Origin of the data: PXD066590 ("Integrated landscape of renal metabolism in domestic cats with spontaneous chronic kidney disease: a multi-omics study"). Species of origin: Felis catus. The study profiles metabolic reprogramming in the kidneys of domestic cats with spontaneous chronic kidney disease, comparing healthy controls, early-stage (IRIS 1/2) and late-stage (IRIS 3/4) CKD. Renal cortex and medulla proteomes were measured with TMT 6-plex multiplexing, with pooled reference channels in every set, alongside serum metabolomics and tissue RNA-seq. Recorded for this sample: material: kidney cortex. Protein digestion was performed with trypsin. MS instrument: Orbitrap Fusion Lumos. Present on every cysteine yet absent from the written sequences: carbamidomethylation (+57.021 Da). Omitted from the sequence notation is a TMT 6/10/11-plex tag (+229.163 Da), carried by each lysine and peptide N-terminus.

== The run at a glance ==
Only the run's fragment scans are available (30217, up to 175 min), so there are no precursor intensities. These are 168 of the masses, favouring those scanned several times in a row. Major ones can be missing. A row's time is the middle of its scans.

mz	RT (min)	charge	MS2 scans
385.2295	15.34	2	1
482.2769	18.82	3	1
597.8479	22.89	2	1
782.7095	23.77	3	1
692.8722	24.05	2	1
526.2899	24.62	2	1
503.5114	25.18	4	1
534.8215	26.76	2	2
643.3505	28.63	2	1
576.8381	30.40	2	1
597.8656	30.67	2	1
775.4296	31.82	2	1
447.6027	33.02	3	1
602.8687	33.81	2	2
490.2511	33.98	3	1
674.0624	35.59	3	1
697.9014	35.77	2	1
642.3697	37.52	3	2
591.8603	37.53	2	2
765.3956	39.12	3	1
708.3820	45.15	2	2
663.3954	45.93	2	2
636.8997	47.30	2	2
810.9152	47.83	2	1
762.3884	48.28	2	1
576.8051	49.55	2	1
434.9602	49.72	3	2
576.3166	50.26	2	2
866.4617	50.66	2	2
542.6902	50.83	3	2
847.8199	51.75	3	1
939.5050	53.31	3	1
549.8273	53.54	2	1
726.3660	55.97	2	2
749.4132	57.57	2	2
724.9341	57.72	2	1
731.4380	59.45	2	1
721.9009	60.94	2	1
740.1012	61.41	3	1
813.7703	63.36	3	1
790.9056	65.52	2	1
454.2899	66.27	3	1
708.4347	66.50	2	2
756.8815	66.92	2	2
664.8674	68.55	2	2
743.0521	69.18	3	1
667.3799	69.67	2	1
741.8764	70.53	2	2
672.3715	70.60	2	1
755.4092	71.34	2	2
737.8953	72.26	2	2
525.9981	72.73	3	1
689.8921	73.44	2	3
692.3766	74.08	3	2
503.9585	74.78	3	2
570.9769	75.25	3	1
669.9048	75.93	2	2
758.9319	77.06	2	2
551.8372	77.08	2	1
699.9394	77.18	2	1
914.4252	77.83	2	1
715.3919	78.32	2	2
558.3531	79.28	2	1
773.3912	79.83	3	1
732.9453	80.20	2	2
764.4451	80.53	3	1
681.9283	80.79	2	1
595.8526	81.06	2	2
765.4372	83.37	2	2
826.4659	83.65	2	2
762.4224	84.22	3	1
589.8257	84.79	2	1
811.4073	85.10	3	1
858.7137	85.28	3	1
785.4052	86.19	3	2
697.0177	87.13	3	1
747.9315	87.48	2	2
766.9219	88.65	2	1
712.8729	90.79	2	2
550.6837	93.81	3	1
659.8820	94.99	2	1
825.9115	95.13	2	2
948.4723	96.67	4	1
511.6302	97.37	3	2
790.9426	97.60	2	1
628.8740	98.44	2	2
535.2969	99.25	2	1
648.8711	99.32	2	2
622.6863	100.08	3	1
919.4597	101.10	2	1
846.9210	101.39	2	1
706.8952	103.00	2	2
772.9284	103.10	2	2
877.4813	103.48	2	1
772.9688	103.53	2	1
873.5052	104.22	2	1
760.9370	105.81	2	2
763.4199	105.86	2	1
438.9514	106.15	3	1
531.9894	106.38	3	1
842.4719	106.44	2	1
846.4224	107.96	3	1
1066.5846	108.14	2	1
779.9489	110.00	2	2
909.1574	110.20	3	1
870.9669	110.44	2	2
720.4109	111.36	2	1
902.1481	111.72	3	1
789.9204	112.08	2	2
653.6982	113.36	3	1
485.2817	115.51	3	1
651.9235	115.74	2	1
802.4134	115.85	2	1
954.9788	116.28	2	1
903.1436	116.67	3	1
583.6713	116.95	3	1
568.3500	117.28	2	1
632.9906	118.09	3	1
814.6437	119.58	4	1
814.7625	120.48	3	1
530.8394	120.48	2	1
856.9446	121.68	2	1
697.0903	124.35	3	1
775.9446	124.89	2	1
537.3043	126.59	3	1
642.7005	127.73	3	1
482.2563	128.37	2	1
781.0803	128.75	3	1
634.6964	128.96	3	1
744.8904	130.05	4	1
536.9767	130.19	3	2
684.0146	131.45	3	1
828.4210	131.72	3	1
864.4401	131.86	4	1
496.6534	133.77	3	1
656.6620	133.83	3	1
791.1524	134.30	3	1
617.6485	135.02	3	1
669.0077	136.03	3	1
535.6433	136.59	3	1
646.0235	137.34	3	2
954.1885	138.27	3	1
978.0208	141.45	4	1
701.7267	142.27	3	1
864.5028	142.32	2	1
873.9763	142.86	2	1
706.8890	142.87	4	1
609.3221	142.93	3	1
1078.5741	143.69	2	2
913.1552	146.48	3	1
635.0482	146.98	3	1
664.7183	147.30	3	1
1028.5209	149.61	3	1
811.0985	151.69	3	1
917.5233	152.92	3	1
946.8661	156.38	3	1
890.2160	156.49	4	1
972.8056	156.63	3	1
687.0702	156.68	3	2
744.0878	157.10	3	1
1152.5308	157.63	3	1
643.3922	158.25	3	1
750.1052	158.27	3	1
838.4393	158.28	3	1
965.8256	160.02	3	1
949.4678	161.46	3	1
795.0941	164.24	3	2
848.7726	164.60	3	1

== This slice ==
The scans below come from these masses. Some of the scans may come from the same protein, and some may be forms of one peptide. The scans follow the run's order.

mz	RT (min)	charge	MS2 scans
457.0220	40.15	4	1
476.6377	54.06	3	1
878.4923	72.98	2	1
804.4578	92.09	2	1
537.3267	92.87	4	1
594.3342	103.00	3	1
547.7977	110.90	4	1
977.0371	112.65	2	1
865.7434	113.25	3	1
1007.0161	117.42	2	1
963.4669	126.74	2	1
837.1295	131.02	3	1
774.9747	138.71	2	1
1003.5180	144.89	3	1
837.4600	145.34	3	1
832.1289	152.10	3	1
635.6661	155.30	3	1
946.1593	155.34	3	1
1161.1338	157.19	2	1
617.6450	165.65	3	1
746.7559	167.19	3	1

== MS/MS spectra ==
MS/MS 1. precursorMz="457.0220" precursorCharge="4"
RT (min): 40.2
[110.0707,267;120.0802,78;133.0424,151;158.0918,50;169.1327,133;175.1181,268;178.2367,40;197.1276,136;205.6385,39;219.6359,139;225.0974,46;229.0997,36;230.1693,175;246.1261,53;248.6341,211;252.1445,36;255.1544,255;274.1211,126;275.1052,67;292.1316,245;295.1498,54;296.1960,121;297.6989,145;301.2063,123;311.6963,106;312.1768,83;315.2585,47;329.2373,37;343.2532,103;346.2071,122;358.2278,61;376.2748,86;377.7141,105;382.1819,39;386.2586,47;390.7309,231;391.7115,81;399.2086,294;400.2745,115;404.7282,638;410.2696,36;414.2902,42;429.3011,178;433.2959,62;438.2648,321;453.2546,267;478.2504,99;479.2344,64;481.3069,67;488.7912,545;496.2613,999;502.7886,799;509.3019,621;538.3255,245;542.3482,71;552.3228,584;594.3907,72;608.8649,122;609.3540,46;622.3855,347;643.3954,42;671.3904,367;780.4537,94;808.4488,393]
Matched peaks: 175.1181 (y1) | 312.1768 (y2) | 399.2086 (y3) | 496.2613 (y4) | 248.6341 (y4²⁺) | 301.2063 (b1) | 414.2902 (b2) | 542.3482 (b3) | 671.3904 (b4) | 808.4488 (b5) | 404.7282 (b5²⁺) | 453.2546 (b6²⁺) | 502.7886 (b7²⁺) | 552.3228 (b8²⁺) | 608.8649 (b9²⁺) | 158.0918 (y1-NH3) | 295.1498 (y2-NH3) | 382.1819 (y3-NH3) | 478.2504 (y4-H2O) | 479.2344 (y4-NH3) | 643.3954 (a4) | 780.4537 (a5) | 169.1327 (int(PV-CO)) | 197.1276 (int(PV)) | 225.0974 (int(SH)) | 296.1960 (int(PVV)) | 110.0707 (immonium H) | 230.1693 (whole tag)
ID: AIQEHPVVLLPSHR (prob. 0.99)
From: Dihydroxyacetone phosphate acyltransferase (GNPAT, A0ABI7XL19)

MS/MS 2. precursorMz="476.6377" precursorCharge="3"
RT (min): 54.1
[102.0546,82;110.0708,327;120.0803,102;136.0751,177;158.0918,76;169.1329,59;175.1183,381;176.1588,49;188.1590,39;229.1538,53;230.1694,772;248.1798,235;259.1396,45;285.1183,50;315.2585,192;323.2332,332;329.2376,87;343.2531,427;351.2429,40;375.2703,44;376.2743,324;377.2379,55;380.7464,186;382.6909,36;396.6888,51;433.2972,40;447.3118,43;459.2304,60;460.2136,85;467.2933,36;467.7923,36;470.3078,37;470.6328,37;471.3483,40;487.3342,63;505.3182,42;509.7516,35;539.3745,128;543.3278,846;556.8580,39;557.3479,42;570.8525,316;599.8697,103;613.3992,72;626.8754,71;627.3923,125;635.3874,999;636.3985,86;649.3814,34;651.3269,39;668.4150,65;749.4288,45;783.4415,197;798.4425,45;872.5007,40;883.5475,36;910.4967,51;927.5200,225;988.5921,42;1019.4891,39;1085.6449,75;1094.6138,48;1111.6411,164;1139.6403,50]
Matched peaks: 175.1183 (y1) | 323.2332 (y3²⁺) | 380.7464 (y4²⁺) | 988.5921 (y6) | 1085.6449 (y7) | 543.3278 (y7²⁺) | 343.2531 (b1) | 539.3745 (b3) | 668.4150 (b4) | 783.4415 (b5) | 570.8525 (b6²⁺) | 627.3923 (b7²⁺) | 158.0918 (y1-NH3) | 872.5007 (y5-NH3) | 315.2585 (a1) | 470.6328 (precursor-H2O³⁺) | 102.0546 (immonium E) | 230.1694 (whole tag)
ID: LPVEDKIR (prob. 0.99)
From: C-1-tetrahydrofolate synthase, cytoplasmic (MTHFD1, A0ABI8A560)

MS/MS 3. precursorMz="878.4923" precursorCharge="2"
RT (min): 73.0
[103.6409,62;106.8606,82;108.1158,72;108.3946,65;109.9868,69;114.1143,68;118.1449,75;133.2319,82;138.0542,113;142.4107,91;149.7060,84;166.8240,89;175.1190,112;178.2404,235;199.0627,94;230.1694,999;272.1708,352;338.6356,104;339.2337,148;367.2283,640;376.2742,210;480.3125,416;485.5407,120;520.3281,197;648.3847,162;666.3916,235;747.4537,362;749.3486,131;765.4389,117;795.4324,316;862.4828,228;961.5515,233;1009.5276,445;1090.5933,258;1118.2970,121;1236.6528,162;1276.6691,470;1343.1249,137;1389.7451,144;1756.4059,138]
Matched peaks: 376.2742 (y1) | 520.3281 (y3) | 648.3847 (y4) | 747.4537 (y5) | 862.4828 (y6) | 961.5515 (y7) | 1090.5933 (y8) | 1276.6691 (y9) | 1389.7451 (y10) | 367.2283 (b1) | 480.3125 (b2) | 666.3916 (b3) | 795.4324 (b4) | 1009.5276 (b6) | 1236.6528 (b8) | 339.2337 (a1) | 230.1694 (whole tag)
ID: HLWEVDVQGSK (prob. 0.99)
From: Argininosuccinate lyase (ASL, A0ABI7XTX6)

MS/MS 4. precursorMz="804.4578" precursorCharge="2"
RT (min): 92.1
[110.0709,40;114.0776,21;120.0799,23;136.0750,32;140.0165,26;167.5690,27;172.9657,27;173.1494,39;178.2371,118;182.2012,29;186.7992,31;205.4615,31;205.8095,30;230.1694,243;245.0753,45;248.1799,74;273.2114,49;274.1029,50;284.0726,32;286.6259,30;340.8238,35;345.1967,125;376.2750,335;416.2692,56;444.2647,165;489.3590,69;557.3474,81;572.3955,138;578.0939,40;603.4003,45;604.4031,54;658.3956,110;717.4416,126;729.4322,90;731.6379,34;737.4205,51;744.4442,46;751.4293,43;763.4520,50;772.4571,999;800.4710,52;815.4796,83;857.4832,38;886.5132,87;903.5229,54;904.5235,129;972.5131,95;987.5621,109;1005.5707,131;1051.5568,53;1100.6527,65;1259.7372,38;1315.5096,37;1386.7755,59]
Matched peaks: 376.2750 (y1) | 489.3590 (y2) | 1051.5568 (y8) | 345.1967 (b1) | 444.2647 (b2) | 557.3474 (b3) | 658.3956 (b4) | 729.4322 (b5) | 800.4710 (b6) | 857.4832 (b7) | 972.5131 (b8) | 572.3955 (y3-CH4SO) | 744.4442 (y5-CH4SO) | 815.4796 (y6-CH4SO) | 886.5132 (y7-CH4SO) | 987.5621 (y8-CH4SO) | 1100.6527 (y9-CH4SO) | 416.2692 (a2) | 772.4571 (precursor-CH4SO²⁺) | 230.1694 (whole tag)
ID: DVITAAGDM[+15.9949]LK (prob. 0.99)
From: Prosaposin (PSAP, A0ABI7YHN0)

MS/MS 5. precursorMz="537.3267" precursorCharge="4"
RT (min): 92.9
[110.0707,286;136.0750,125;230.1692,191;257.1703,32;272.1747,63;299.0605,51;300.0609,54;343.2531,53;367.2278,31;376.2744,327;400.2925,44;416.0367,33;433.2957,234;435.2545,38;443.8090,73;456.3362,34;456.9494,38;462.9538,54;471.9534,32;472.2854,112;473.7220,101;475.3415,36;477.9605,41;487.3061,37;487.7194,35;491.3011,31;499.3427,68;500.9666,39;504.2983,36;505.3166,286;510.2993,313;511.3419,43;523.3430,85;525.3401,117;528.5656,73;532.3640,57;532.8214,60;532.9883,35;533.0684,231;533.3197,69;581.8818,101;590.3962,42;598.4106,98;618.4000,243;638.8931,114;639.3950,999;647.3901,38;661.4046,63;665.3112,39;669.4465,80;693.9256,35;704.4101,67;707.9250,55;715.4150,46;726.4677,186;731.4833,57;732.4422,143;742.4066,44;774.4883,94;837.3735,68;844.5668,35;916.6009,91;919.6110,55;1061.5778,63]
Matched peaks: 376.2744 (y1) | 505.3166 (y2) | 618.4000 (y3) | 732.4422 (y4) | 435.2545 (y5²⁺) | 400.2925 (b3²⁺) | 443.8090 (b4²⁺) | 525.3401 (b5²⁺) | 581.8818 (b6²⁺) | 639.3950 (b7²⁺) | 707.9250 (b8²⁺) | 472.2854 (b8³⁺) | 510.2993 (b9³⁺) | 487.3061 (y2-H2O) | 715.4150 (y4-NH3) | 532.8214 (precursor-H2O⁴⁺) | 533.0684 (precursor-NH3⁴⁺) | 110.0707 (immonium H) | 136.0750 (immonium Y) | 230.1692 (whole tag) | 533.3197 (precursor-NH3⁴⁺ M+1)
ID: KLVSYLDHNLEK (prob. 0.99)
From: Prosaposin (PSAP, A0ABI7YHN0)

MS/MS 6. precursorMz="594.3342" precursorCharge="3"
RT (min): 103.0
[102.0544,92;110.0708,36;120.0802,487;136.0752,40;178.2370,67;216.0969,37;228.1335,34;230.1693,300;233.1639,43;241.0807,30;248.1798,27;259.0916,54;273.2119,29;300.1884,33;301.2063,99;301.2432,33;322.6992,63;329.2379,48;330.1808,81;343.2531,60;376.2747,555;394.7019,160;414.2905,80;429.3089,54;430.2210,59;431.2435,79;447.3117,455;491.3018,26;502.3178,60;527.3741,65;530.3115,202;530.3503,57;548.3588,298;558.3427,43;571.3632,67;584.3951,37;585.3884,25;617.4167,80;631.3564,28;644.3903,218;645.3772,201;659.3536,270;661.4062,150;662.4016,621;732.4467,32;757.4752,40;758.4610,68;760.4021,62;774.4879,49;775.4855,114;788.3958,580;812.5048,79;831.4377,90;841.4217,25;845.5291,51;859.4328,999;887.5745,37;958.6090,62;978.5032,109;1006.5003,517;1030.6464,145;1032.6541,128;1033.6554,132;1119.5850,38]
Matched peaks: 376.2747 (y1) | 447.3117 (y2) | 548.3588 (y3) | 662.4016 (y4) | 775.4855 (y5) | 431.2435 (b2) | 530.3115 (b3) | 659.3536 (b4) | 788.3958 (b5) | 859.4328 (b6) | 1006.5003 (b7) | 1119.5850 (b8) | 530.3503 (y3-H2O) | 644.3903 (y4-H2O) | 645.3772 (y4-NH3) | 322.6992 (y4-H2O²⁺) | 757.4752 (y5-H2O) | 758.4610 (y5-NH3) | 841.4217 (b6-H2O) | 502.3178 (a3) | 631.3564 (a4) | 760.4021 (a5) | 831.4377 (a6) | 978.5032 (a7) | 216.0969 (int(NT)) | 228.1335 (int(IN)) | 241.0807 (int(EE-H2O)) | 259.0916 (int(EE)) | 102.0544 (immonium E) | 120.0802 (immonium F) | 230.1693 (whole tag)
ID: SNVEEAFINTAK (prob. 0.99)
From: RAB2A, member RAS oncogene family (ATP5MC3, A0ABI7WBV7)

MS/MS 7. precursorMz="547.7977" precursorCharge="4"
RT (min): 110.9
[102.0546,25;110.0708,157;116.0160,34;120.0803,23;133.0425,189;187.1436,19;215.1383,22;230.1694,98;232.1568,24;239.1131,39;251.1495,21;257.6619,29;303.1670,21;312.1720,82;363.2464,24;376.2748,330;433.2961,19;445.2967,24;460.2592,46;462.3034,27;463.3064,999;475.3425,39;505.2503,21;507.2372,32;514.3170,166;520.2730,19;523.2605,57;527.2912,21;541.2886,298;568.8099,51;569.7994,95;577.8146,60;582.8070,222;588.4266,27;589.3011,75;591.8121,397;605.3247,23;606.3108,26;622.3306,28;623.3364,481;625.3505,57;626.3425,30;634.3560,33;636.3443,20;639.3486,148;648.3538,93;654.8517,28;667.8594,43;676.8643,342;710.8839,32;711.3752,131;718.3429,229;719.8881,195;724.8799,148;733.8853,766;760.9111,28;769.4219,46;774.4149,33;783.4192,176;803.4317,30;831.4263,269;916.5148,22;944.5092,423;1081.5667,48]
Matched peaks: 376.2748 (y1) | 463.3064 (y2) | 232.1568 (y2²⁺) | 623.3364 (y3) | 312.1720 (y3²⁺) | 460.2592 (b2) | 589.3011 (b3) | 718.3429 (b4) | 831.4263 (b5) | 944.5092 (b6) | 1081.5667 (b7) | 541.2886 (b7²⁺) | 591.8121 (b8²⁺) | 648.3538 (b9²⁺) | 676.8643 (b10²⁺) | 733.8853 (b11²⁺) | 783.4192 (b12²⁺) | 445.2967 (y2-H2O) | 605.3247 (y3-H2O) | 606.3108 (y3-NH3) | 303.1670 (y3-H2O²⁺) | 582.8070 (b8-H2O²⁺) | 639.3486 (b9-H2O²⁺) | 667.8594 (b10-H2O²⁺) | 724.8799 (b11-H2O²⁺) | 774.4149 (b12-H2O²⁺) | 803.4317 (a5) | 916.5148 (a6) | 187.1436 (int(TL-CO)) | 215.1383 (int(TL)) | 239.1131 (int(HT)) | 251.1495 (int(IH)) | 102.0546 (immonium E) | 110.0708 (immonium H) | 133.0425 (immonium C(cam)) | 230.1694 (whole tag)
ID: TEEEIIHTLGNVCSK (prob. 0.99)
From: Prosaposin (PSAP, A0ABI7YHN0)

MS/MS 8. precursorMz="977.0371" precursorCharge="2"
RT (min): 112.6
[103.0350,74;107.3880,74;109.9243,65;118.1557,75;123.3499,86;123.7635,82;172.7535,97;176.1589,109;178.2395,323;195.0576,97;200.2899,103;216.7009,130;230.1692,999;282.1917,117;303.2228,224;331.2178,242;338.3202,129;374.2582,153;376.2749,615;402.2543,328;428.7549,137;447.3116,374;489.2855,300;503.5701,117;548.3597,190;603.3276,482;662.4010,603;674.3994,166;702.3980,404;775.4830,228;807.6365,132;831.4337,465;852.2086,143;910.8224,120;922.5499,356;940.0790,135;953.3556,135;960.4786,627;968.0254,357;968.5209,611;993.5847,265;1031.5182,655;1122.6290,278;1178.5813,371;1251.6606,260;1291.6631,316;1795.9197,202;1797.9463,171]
Relative to scan 6, the neutral mass is about 172.08 Da heavier. The peaks in common include scan 6's y1, y2, y3, y4 and y5. Shifted by that mass: that scan's b2 to 603.3276 (b4 here), b3 to 702.3980 (b5 here), b4 to 831.4337 (b6 here), b5 to 960.4786 (b7 here), b6 to 1031.5182 (b8 here).
Matched peaks: 376.2749 (y1) | 447.3116 (y2) | 548.3597 (y3) | 662.4010 (y4) | 775.4830 (y5) | 922.5499 (y6) | 993.5847 (y7) | 1122.6290 (y8) | 1251.6606 (y9) | 331.2178 (b1) | 402.2543 (b2) | 489.2855 (b3) | 603.3276 (b4) | 702.3980 (b5) | 831.4337 (b6) | 960.4786 (b7) | 1031.5182 (b8) | 1178.5813 (b9) | 1291.6631 (b10) | 303.2228 (a1) | 374.2582 (a2) | 674.3994 (a5) | 968.0254 (precursor-H2O²⁺) | 968.5209 (precursor-NH3²⁺) | 230.1692 (whole tag)
ID: TASNVEEAFINTAK (prob. 0.99)
From: RAB2A, member RAS oncogene family (ATP5MC3, A0ABI7WBV7)

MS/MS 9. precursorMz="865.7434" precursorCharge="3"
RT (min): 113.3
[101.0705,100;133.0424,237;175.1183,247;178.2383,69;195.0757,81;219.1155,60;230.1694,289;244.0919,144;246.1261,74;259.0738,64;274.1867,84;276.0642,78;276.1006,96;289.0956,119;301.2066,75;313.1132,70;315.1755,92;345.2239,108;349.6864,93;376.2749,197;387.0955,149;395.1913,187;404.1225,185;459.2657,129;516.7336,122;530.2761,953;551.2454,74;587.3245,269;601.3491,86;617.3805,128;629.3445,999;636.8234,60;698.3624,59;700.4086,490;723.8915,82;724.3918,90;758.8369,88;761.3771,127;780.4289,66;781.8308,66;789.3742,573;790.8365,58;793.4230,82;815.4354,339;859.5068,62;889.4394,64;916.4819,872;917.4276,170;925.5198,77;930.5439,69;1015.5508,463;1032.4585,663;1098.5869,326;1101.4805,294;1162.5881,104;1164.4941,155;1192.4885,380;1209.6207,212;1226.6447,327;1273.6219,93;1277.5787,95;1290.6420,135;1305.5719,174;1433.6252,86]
Matched peaks: 175.1183 (y1) | 274.1867 (y2) | 345.2239 (y3) | 459.2657 (y4) | 587.3245 (y5) | 700.4086 (y6) | 815.4354 (y7) | 916.4819 (y8) | 1015.5508 (y9) | 1162.5881 (y10) | 1290.6420 (y11) | 301.2066 (b1) | 530.2761 (b4) | 629.3445 (b5) | 789.3742 (b6) | 917.4276 (b7) | 1032.4585 (b8) | 1192.4885 (b9) | 1305.5719 (b10) | 1433.6252 (b11) | 1098.5869 (y10-CH4SO) | 1226.6447 (y11-CH4SO) | 1273.6219 (y11-NH3) | 636.8234 (y11-H2O²⁺) | 601.3491 (a5) | 761.3771 (a6) | 889.4394 (a7) | 1164.4941 (a9) | 1277.5787 (a10) | 244.0919 (int(QD)) | 276.0642 (int(DC)) | 276.1006 (int(QM[+15.9949])) | 289.0956 (int(CQ)) | 404.1225 (int(CQD)) | 101.0705 (immonium Q) | 133.0424 (immonium C(cam)) | 230.1694 (whole tag)
ID: AGGDVCQDCIQM[+15.9949]VTDIQNAVR (prob. 0.99)
From: Prosaposin (PSAP, A0ABI7YHN0)

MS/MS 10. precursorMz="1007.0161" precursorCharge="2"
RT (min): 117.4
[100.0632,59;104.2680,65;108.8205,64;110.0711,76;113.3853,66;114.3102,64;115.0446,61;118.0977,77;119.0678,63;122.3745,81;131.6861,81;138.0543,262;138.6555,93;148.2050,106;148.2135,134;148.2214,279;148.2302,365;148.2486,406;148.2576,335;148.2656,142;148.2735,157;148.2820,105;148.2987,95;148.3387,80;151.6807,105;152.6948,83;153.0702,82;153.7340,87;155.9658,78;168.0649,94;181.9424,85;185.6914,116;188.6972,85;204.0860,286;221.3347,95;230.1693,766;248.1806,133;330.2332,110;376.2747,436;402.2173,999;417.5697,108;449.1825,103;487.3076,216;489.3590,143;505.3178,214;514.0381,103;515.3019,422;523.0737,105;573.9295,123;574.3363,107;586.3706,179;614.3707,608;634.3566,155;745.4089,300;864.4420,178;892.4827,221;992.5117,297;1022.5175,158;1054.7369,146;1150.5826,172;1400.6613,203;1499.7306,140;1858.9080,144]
Matched peaks: 376.2747 (y1) | 505.3178 (y2) | 634.3566 (y3) | 864.4420 (y5) | 992.5117 (y7) | 402.2173 (b2) | 515.3019 (b3) | 614.3707 (b4) | 745.4089 (b5) | 892.4827 (b6) | 487.3076 (a3) | 586.3706 (a4) | 230.1693 (whole tag)
ID: GDIVMFEGATEEEK (prob. 0.99)
From: Carboxylesterase 5A (CES5A, Q8I034)

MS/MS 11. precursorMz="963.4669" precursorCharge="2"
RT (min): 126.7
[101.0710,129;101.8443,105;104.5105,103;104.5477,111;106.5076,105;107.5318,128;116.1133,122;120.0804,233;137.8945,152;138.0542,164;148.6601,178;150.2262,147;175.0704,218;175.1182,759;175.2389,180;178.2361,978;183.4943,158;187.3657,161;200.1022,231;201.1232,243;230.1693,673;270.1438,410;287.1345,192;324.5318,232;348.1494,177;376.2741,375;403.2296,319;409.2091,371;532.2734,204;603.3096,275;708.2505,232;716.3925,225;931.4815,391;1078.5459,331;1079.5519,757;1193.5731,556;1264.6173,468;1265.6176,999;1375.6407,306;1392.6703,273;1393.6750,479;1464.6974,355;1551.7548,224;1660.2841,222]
Matched peaks: none
ID: unassigned

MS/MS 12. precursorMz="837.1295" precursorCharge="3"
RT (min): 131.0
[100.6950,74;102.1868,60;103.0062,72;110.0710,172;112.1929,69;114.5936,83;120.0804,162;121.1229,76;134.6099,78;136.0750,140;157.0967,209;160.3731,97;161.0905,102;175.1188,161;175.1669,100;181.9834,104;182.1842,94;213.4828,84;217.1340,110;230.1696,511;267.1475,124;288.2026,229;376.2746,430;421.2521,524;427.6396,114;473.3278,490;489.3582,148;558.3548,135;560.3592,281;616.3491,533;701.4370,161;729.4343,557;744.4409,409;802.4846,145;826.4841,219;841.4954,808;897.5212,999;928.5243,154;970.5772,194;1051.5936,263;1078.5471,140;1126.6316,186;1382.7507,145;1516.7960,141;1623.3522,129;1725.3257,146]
Matched peaks: 376.2746 (y1) | 473.3278 (y2) | 560.3592 (y3) | 744.4409 (y5) | 841.4954 (y6) | 421.2521 (y6²⁺) | 928.5243 (y7) | 1126.6316 (y9) | 616.3491 (b4) | 729.4343 (b5) | 826.4841 (b6) | 897.5212 (b7) | 1051.5936 (b9) | 1382.7507 (b12) | 701.4370 (a5) | 120.0804 (immonium F) | 230.1696 (whole tag)
ID: SGLELPAPGPFSPTSPPSSPK via the M+1 peak (prob. 0.99)
From: Tensin 2 (TNS2, A0ABI8AMF4)

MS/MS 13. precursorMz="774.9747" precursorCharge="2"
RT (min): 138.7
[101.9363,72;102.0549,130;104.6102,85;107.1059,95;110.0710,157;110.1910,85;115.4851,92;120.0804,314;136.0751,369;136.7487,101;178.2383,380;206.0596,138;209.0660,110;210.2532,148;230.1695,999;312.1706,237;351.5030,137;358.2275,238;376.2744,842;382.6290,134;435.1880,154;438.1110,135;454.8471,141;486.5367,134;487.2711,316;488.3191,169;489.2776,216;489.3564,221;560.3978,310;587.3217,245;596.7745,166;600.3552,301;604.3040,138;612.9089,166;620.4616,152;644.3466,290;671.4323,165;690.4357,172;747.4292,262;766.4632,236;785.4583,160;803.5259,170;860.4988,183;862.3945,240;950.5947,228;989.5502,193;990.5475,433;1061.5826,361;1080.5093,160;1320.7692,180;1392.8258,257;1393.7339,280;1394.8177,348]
Matched peaks: 376.2744 (y1) | 489.3564 (y2) | 560.3978 (y3) | 358.2275 (b1) | 487.2711 (b2) | 600.3552 (b3) | 747.4292 (b4) | 860.4988 (b5) | 989.5502 (b6) | 671.4323 (y4-H2O) | 766.4632 (precursor-NH3²⁺) | 102.0549 (immonium E) | 120.0804 (immonium F) | 230.1695 (whole tag)
ID: QELFLEALK (prob. 0.99)
From: IgG receptor FcRn large subunit p51 (FCGRT, A0ABI7ZP68)

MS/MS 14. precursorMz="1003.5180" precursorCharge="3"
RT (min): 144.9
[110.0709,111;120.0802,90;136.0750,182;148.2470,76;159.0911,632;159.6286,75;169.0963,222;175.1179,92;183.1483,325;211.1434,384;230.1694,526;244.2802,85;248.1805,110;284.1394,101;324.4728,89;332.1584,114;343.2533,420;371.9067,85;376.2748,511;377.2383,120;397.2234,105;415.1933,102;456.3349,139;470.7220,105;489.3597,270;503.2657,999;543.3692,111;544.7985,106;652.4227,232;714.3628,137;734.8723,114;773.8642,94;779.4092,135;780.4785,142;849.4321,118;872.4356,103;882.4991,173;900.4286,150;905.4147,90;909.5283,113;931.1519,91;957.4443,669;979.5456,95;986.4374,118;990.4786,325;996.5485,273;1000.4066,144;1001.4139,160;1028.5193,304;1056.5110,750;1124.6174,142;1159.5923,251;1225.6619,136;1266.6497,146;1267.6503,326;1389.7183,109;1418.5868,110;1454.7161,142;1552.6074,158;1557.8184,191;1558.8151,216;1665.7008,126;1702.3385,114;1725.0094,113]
Matched peaks: 376.2748 (y1) | 489.3597 (y2) | 652.4227 (y3) | 780.4785 (y4) | 909.5283 (y5) | 996.5485 (y6) | 1124.6174 (y7) | 1225.6619 (y8) | 503.2657 (b3) | 714.3628 (b5) | 900.4286 (b7) | 957.4443 (b8) | 1056.5110 (b9) | 1266.6497 (b11) | 872.4356 (a7) | 1028.5193 (a9) | 169.0963 (int(PA)) | 183.1483 (int(PL-CO)) | 211.1434 (int(PL)) | 284.1394 (int(WP)) | 332.1584 (int(PAY)) | 397.2234 (int(PLW)) | 136.0750 (immonium Y) | 159.0911 (immonium W) | 230.1694 (whole tag)
ID: TGDPNGEGVPLWPAYTQSEQYLK (prob. 0.99)
From: Carboxylesterase 5A (CES5A, Q8I034)

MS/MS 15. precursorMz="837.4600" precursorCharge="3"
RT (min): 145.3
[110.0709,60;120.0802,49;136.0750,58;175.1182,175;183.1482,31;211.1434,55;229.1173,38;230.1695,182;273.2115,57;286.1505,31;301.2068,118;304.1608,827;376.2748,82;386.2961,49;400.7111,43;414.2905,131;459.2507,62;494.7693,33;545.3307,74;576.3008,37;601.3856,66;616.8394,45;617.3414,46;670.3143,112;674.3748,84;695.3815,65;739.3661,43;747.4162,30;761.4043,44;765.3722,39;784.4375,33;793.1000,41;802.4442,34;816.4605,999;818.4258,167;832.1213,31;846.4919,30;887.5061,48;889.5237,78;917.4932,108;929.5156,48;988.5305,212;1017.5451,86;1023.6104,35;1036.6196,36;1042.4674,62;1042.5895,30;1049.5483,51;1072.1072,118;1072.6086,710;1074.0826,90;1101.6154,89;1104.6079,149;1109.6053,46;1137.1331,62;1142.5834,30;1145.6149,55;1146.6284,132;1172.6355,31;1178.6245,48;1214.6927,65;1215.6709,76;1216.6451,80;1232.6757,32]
Matched peaks: 175.1182 (y1) | 304.1608 (y2) | 670.3143 (y6) | 301.2068 (b1) | 414.2905 (b2) | 545.3307 (b3) | 674.3748 (b4) | 761.4043 (b5) | 818.4258 (b6) | 917.4932 (b7) | 988.5305 (b8) | 1101.6154 (b9) | 1214.6927 (b10) | 286.1505 (y2-H2O) | 1232.6757 (y11-CH4SO) | 273.2115 (a1) | 386.2961 (a2) | 230.1695 (whole tag)
ID: AIMESGVAILPLLM[+15.9949]RPPGDER (prob. 0.99)
From: Carboxylesterase 5A (CES5A, Q8I034)

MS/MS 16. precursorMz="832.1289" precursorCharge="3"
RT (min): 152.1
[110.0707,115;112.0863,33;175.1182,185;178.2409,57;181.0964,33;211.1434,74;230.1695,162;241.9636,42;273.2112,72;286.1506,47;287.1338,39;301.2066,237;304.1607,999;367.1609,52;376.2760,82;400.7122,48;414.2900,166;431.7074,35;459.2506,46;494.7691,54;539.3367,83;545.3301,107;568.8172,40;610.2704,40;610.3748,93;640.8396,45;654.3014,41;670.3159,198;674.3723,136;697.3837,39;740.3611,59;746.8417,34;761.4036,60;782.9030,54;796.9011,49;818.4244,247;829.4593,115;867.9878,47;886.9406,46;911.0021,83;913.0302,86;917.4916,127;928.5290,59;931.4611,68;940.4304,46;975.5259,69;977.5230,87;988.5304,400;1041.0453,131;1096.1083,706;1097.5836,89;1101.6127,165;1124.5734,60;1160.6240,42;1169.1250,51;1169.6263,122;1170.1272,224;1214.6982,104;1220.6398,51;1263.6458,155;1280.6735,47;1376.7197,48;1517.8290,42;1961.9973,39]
Compared with scan 15, the neutral mass is about 15.99 Da lighter. Shared peaks include that scan's b6, b7, b8, b9, b10, y1, y2 and y6.
Matched peaks: 175.1182 (y1) | 304.1607 (y2) | 287.1338 (y5²⁺) | 670.3159 (y6) | 1280.6735 (y11) | 640.8396 (y11²⁺) | 697.3837 (y12²⁺) | 911.0021 (y17²⁺) | 975.5259 (y18²⁺) | 1041.0453 (y19²⁺) | 1097.5836 (y20²⁺) | 301.2066 (b1) | 414.2900 (b2) | 545.3301 (b3) | 674.3723 (b4) | 761.4036 (b5) | 818.4244 (b6) | 917.4916 (b7) | 988.5304 (b8) | 1101.6127 (b9) | 1214.6982 (b10) | 913.0302 (b15²⁺) | 1096.1083 (b19²⁺) | 1160.6240 (b20²⁺) | 286.1506 (y2-H2O) | 940.4304 (y8-NH3) | 1263.6458 (y11-NH3) | 1376.7197 (y12-NH3) | 273.2112 (a1) | 211.1434 (int(LP)) | 367.1609 (int(PPGD)) | 112.0863 (immonium R-NH3) | 230.1695 (whole tag)
ID: AIMESGVAILPLLMRPPGDER (prob. 0.99)
From: Carboxylesterase 5A (CES5A, Q8I034)

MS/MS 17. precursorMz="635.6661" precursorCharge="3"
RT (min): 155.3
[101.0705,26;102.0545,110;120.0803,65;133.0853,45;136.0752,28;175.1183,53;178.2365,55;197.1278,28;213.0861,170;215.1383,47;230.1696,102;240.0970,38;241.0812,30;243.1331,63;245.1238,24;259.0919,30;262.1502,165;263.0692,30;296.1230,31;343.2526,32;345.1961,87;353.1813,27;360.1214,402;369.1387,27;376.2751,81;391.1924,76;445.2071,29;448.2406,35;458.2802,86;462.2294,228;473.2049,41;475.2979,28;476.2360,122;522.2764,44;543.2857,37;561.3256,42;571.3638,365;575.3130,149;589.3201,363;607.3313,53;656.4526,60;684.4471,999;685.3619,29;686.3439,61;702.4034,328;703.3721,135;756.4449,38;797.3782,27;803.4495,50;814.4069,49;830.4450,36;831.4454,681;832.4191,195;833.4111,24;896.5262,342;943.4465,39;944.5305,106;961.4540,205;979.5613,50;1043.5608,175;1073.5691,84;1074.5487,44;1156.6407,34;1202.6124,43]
Matched peaks: 175.1183 (y1) | 262.1502 (y2) | 391.1924 (y3) | 462.2294 (y4) | 575.3130 (y5) | 703.3721 (y6) | 832.4191 (y7) | 961.4540 (y8) | 1074.5487 (y9) | 345.1961 (b1) | 476.2360 (b2) | 589.3201 (b3) | 702.4034 (b4) | 831.4454 (b5) | 944.5305 (b6) | 1073.5691 (b7) | 1202.6124 (b8) | 245.1238 (y2-NH3) | 445.2071 (y4-NH3) | 685.3619 (y6-H2O) | 686.3439 (y6-NH3) | 814.4069 (y7-H2O) | 943.4465 (y8-H2O) | 448.2406 (a2) | 561.3256 (a3) | 803.4495 (a5) | 215.1383 (int(LE-CO)) | 241.0812 (int(EE-H2O)) | 243.1331 (int(LE)) | 259.0919 (int(EE)) | 101.0705 (immonium Q) | 102.0545 (immonium E) | 230.1696 (whole tag)
ID: DMLLELEEQLAESR (prob. 0.99)
From: LRR binding FLII interacting protein 1 (LRRFIP1, A0ABI7WZS2)

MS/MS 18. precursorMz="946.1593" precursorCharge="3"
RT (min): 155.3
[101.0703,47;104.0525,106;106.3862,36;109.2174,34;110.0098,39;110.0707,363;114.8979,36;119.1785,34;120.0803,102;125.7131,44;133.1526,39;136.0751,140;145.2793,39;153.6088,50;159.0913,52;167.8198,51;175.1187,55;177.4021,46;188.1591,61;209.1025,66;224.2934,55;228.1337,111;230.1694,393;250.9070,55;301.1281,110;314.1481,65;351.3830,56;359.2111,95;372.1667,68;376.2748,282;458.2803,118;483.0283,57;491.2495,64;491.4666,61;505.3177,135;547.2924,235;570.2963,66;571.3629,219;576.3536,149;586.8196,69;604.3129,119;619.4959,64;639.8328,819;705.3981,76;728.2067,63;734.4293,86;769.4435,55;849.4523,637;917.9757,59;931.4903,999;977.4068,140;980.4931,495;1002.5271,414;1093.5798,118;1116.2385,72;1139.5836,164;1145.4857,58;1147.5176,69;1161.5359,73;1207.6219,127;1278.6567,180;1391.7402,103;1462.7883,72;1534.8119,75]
Matched peaks: 376.2748 (y1) | 505.3177 (y2) | 576.3536 (y3) | 705.3981 (y4) | 931.4903 (y6) | 1002.5271 (y7) | 1139.5836 (y8) | 570.2963 (y8²⁺) | 359.2111 (b1) | 458.2803 (b2) | 571.3629 (b3) | 734.4293 (b4) | 849.4523 (b5) | 980.4931 (b6) | 1093.5798 (b7) | 1207.6219 (b8) | 1278.6567 (b9) | 1391.7402 (b10) | 1462.7883 (b11) | 209.1025 (int(HA)) | 228.1337 (int(LN)) | 301.1281 (int(YH)) | 372.1667 (int(AYH)) | 491.2495 (int(VIYD)) | 104.0525 (immonium M) | 110.0707 (immonium H) | 136.0751 (immonium Y) | 230.1694 (whole tag)
ID: EVIYDMLNALAAYHAPEEAEK via the M+1 peak (prob. 0.99)
From: HECT-type E3 ubiquitin transferase (HUWE1, A0ABI7WBH8)

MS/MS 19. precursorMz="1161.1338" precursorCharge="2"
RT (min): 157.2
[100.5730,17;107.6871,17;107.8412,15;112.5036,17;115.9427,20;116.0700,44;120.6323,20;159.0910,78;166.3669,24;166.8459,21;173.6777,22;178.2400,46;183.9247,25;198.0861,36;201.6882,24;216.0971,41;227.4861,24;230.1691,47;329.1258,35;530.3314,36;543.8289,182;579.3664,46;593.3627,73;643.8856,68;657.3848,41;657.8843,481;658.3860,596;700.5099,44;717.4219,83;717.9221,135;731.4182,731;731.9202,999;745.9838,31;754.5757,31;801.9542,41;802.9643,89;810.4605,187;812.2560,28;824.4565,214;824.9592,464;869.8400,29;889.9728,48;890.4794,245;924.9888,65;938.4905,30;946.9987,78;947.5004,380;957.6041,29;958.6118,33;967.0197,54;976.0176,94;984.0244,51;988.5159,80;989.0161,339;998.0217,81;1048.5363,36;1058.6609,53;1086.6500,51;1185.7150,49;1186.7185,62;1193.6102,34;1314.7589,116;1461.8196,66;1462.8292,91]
Matched peaks: 116.0700 (y1) | 700.5099 (b2) | 957.6041 (b4) | 1086.6500 (b5) | 1185.7150 (b6) | 1314.7589 (b7) | 657.8843 (b7²⁺) | 1461.8196 (b8) | 731.4182 (b8²⁺) | 824.4565 (b9²⁺) | 889.9728 (b10²⁺) | 946.9987 (b11²⁺) | 938.4905 (b11-NH3²⁺) | 988.5159 (b12-H2O²⁺) | 989.0161 (b12-NH3²⁺) | 1058.6609 (a5) | 159.0910 (immonium W) | 230.1691 (whole tag) | 658.3860 (b7²⁺ M+1) | 731.9202 (b8²⁺ M+1) | 958.6118 (b4 M+1) | 1186.7185 (b6 M+1) | 1462.8292 (b8 M+1)
ID: LKEQEVEFWMNTIVP (prob. 0.99)
From: Carboxylesterase 5A (CES5A, Q8I034)

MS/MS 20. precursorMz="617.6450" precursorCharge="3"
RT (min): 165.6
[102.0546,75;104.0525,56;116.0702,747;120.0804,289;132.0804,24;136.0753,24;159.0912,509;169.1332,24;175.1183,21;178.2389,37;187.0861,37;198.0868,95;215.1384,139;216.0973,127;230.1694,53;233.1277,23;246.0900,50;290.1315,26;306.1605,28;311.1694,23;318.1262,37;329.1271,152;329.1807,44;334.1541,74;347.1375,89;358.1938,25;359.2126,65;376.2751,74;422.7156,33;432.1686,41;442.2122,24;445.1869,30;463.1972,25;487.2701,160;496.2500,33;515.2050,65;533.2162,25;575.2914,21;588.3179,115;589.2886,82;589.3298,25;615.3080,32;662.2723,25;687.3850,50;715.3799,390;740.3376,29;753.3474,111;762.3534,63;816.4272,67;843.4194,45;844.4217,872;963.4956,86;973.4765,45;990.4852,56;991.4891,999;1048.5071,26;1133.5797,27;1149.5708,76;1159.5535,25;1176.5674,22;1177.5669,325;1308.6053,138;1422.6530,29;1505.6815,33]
Relative to scan 19, this peptide measures about 470.34 Da lighter. Recurring here: that scan's y1. Shifted by that mass: that scan's b4 to 487.2701 (b2 here), b6 to 715.3799 (b4 here), b7 to 844.4217 (b5 here), b8 to 991.4891 (b6 here).
Matched peaks: 116.0702 (y1) | 215.1384 (y2) | 359.2126 (b1) | 487.2701 (b2) | 715.3799 (b4) | 844.4217 (b5) | 991.4891 (b6) | 1177.5669 (b7) | 1308.6053 (b8) | 1422.6530 (b9) | 973.4765 (b6-H2O) | 1159.5535 (b7-H2O) | 1505.6815 (b10-H2O) | 588.3179 (a3) | 687.3850 (a4) | 816.4272 (a5) | 963.4956 (a6) | 1149.5708 (a7) | 198.0868 (int(NT-H2O)) | 216.0973 (int(NT)) | 246.0900 (int(MN)) | 290.1315 (int(WM-CO)) | 306.1605 (int(FW-CO)) | 311.1694 (int(NTI-H2O)) | 318.1262 (int(WM)) | 329.1271 (int(MNT-H2O)) | 329.1807 (int(NTI)) | 334.1541 (int(FW)) | 347.1375 (int(MNT)) | 432.1686 (int(WMN)) | 445.1869 (int(EFW-H2O)) | 463.1972 (int(EFW)) | 533.2162 (int(WMNT)) | 102.0546 (immonium E) | 104.0525 (immonium M) | 120.0804 (immonium F) | 159.0912 (immonium W) | 230.1694 (whole tag)
ID: EQEVEFWMNTIVP (prob. 0.99)
From: Carboxylesterase 5A (CES5A, Q8I034)

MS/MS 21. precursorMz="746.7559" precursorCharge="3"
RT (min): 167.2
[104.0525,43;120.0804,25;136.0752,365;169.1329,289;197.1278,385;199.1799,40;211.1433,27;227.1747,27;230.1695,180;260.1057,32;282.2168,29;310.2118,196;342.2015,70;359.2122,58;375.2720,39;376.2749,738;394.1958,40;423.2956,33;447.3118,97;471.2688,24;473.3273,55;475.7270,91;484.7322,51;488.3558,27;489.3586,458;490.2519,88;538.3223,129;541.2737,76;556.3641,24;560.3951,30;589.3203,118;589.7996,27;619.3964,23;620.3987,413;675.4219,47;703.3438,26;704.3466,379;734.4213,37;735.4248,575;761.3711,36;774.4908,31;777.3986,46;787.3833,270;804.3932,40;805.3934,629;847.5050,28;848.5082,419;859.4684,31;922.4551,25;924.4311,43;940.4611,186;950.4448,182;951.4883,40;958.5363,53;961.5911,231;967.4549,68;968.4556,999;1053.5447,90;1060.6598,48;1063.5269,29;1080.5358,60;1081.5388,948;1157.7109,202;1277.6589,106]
Matched peaks: 376.2749 (y1) | 489.3586 (y2) | 620.3987 (y3) | 735.4248 (y4) | 848.5082 (y5) | 961.5911 (y6) | 1060.6598 (y7) | 1157.7109 (y8) | 359.2122 (b1) | 490.2519 (b2) | 589.3203 (b3) | 704.3466 (b4) | 805.3934 (b5) | 968.4556 (b6) | 1081.5388 (b7) | 1277.6589 (b9) | 787.3833 (b5-H2O) | 950.4448 (b6-H2O) | 1063.5269 (b7-H2O) | 777.3986 (a5) | 940.4611 (a6) | 1053.5447 (a7) | 169.1329 (int(PV-CO)) | 197.1278 (int(PV)) | 199.1799 (int(IL-CO)) | 211.1433 (int(LP)) | 227.1747 (int(IL)) | 310.2118 (int(LPV)) | 342.2015 (int(ILD)) | 423.2956 (int(LPVI)) | 538.3223 (int(PVILD)) | 104.0525 (immonium M) | 136.0752 (immonium Y) | 230.1695 (whole tag)
ID: EMVDTYLPVILDMIK (prob. 0.99)
From: Prosaposin (PSAP, A0ABI7YHN0)

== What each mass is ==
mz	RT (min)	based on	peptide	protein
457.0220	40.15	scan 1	AIQEHPVVLLPSHR	GNPAT
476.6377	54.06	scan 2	LPVEDKIR	MTHFD1
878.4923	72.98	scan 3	HLWEVDVQGSK	ASL
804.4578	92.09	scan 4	DVITAAGDM[+15.9949]LK	PSAP
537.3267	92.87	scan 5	KLVSYLDHNLEK	PSAP
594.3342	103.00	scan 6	SNVEEAFINTAK	ATP5MC3
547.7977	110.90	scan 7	TEEEIIHTLGNVCSK	PSAP
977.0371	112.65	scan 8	TASNVEEAFINTAK	ATP5MC3
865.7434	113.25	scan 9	AGGDVCQDCIQM[+15.9949]VTDIQNAVR	PSAP
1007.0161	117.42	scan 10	GDIVMFEGATEEEK	CES5A
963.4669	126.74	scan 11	no label	-
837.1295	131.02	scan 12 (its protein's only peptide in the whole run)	SGLELPAPGPFSPTSPPSSPK via the M+1 peak	TNS2 (rests on one peptide)
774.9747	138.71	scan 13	QELFLEALK	FCGRT
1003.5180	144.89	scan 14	TGDPNGEGVPLWPAYTQSEQYLK	CES5A
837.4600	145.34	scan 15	AIMESGVAILPLLM[+15.9949]RPPGDER	CES5A
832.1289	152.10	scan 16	AIMESGVAILPLLMRPPGDER	CES5A
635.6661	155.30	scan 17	DMLLELEEQLAESR	LRRFIP1
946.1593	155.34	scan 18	EVIYDMLNALAAYHAPEEAEK via the M+1 peak	HUWE1
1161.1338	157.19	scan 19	LKEQEVEFWMNTIVP	CES5A
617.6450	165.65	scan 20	EQEVEFWMNTIVP	CES5A
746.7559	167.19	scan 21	EMVDTYLPVILDMIK	PSAP

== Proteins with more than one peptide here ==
- Scans 4, 5, 7, 9 and 21: 5 peptides of Prosaposin (PSAP, A0ABI7YHN0). These scans cover residues 115-125, 155-169, 240-260, 381-395 and 461-472 of its 571 residues.
- Scans 6 and 8: 2 peptides of RAB2A, member RAS oncogene family (ATP5MC3, A0ABI7WBV7). These scans cover residues 152-165 of its 212 residues.
- Scans 10, 14, 15, 16, 19 and 20: 5 peptides of Carboxylesterase 5A (CES5A, Q8I034). These scans cover residues 248-268, 469-482, 498-520 and 531-545 of its 545 residues.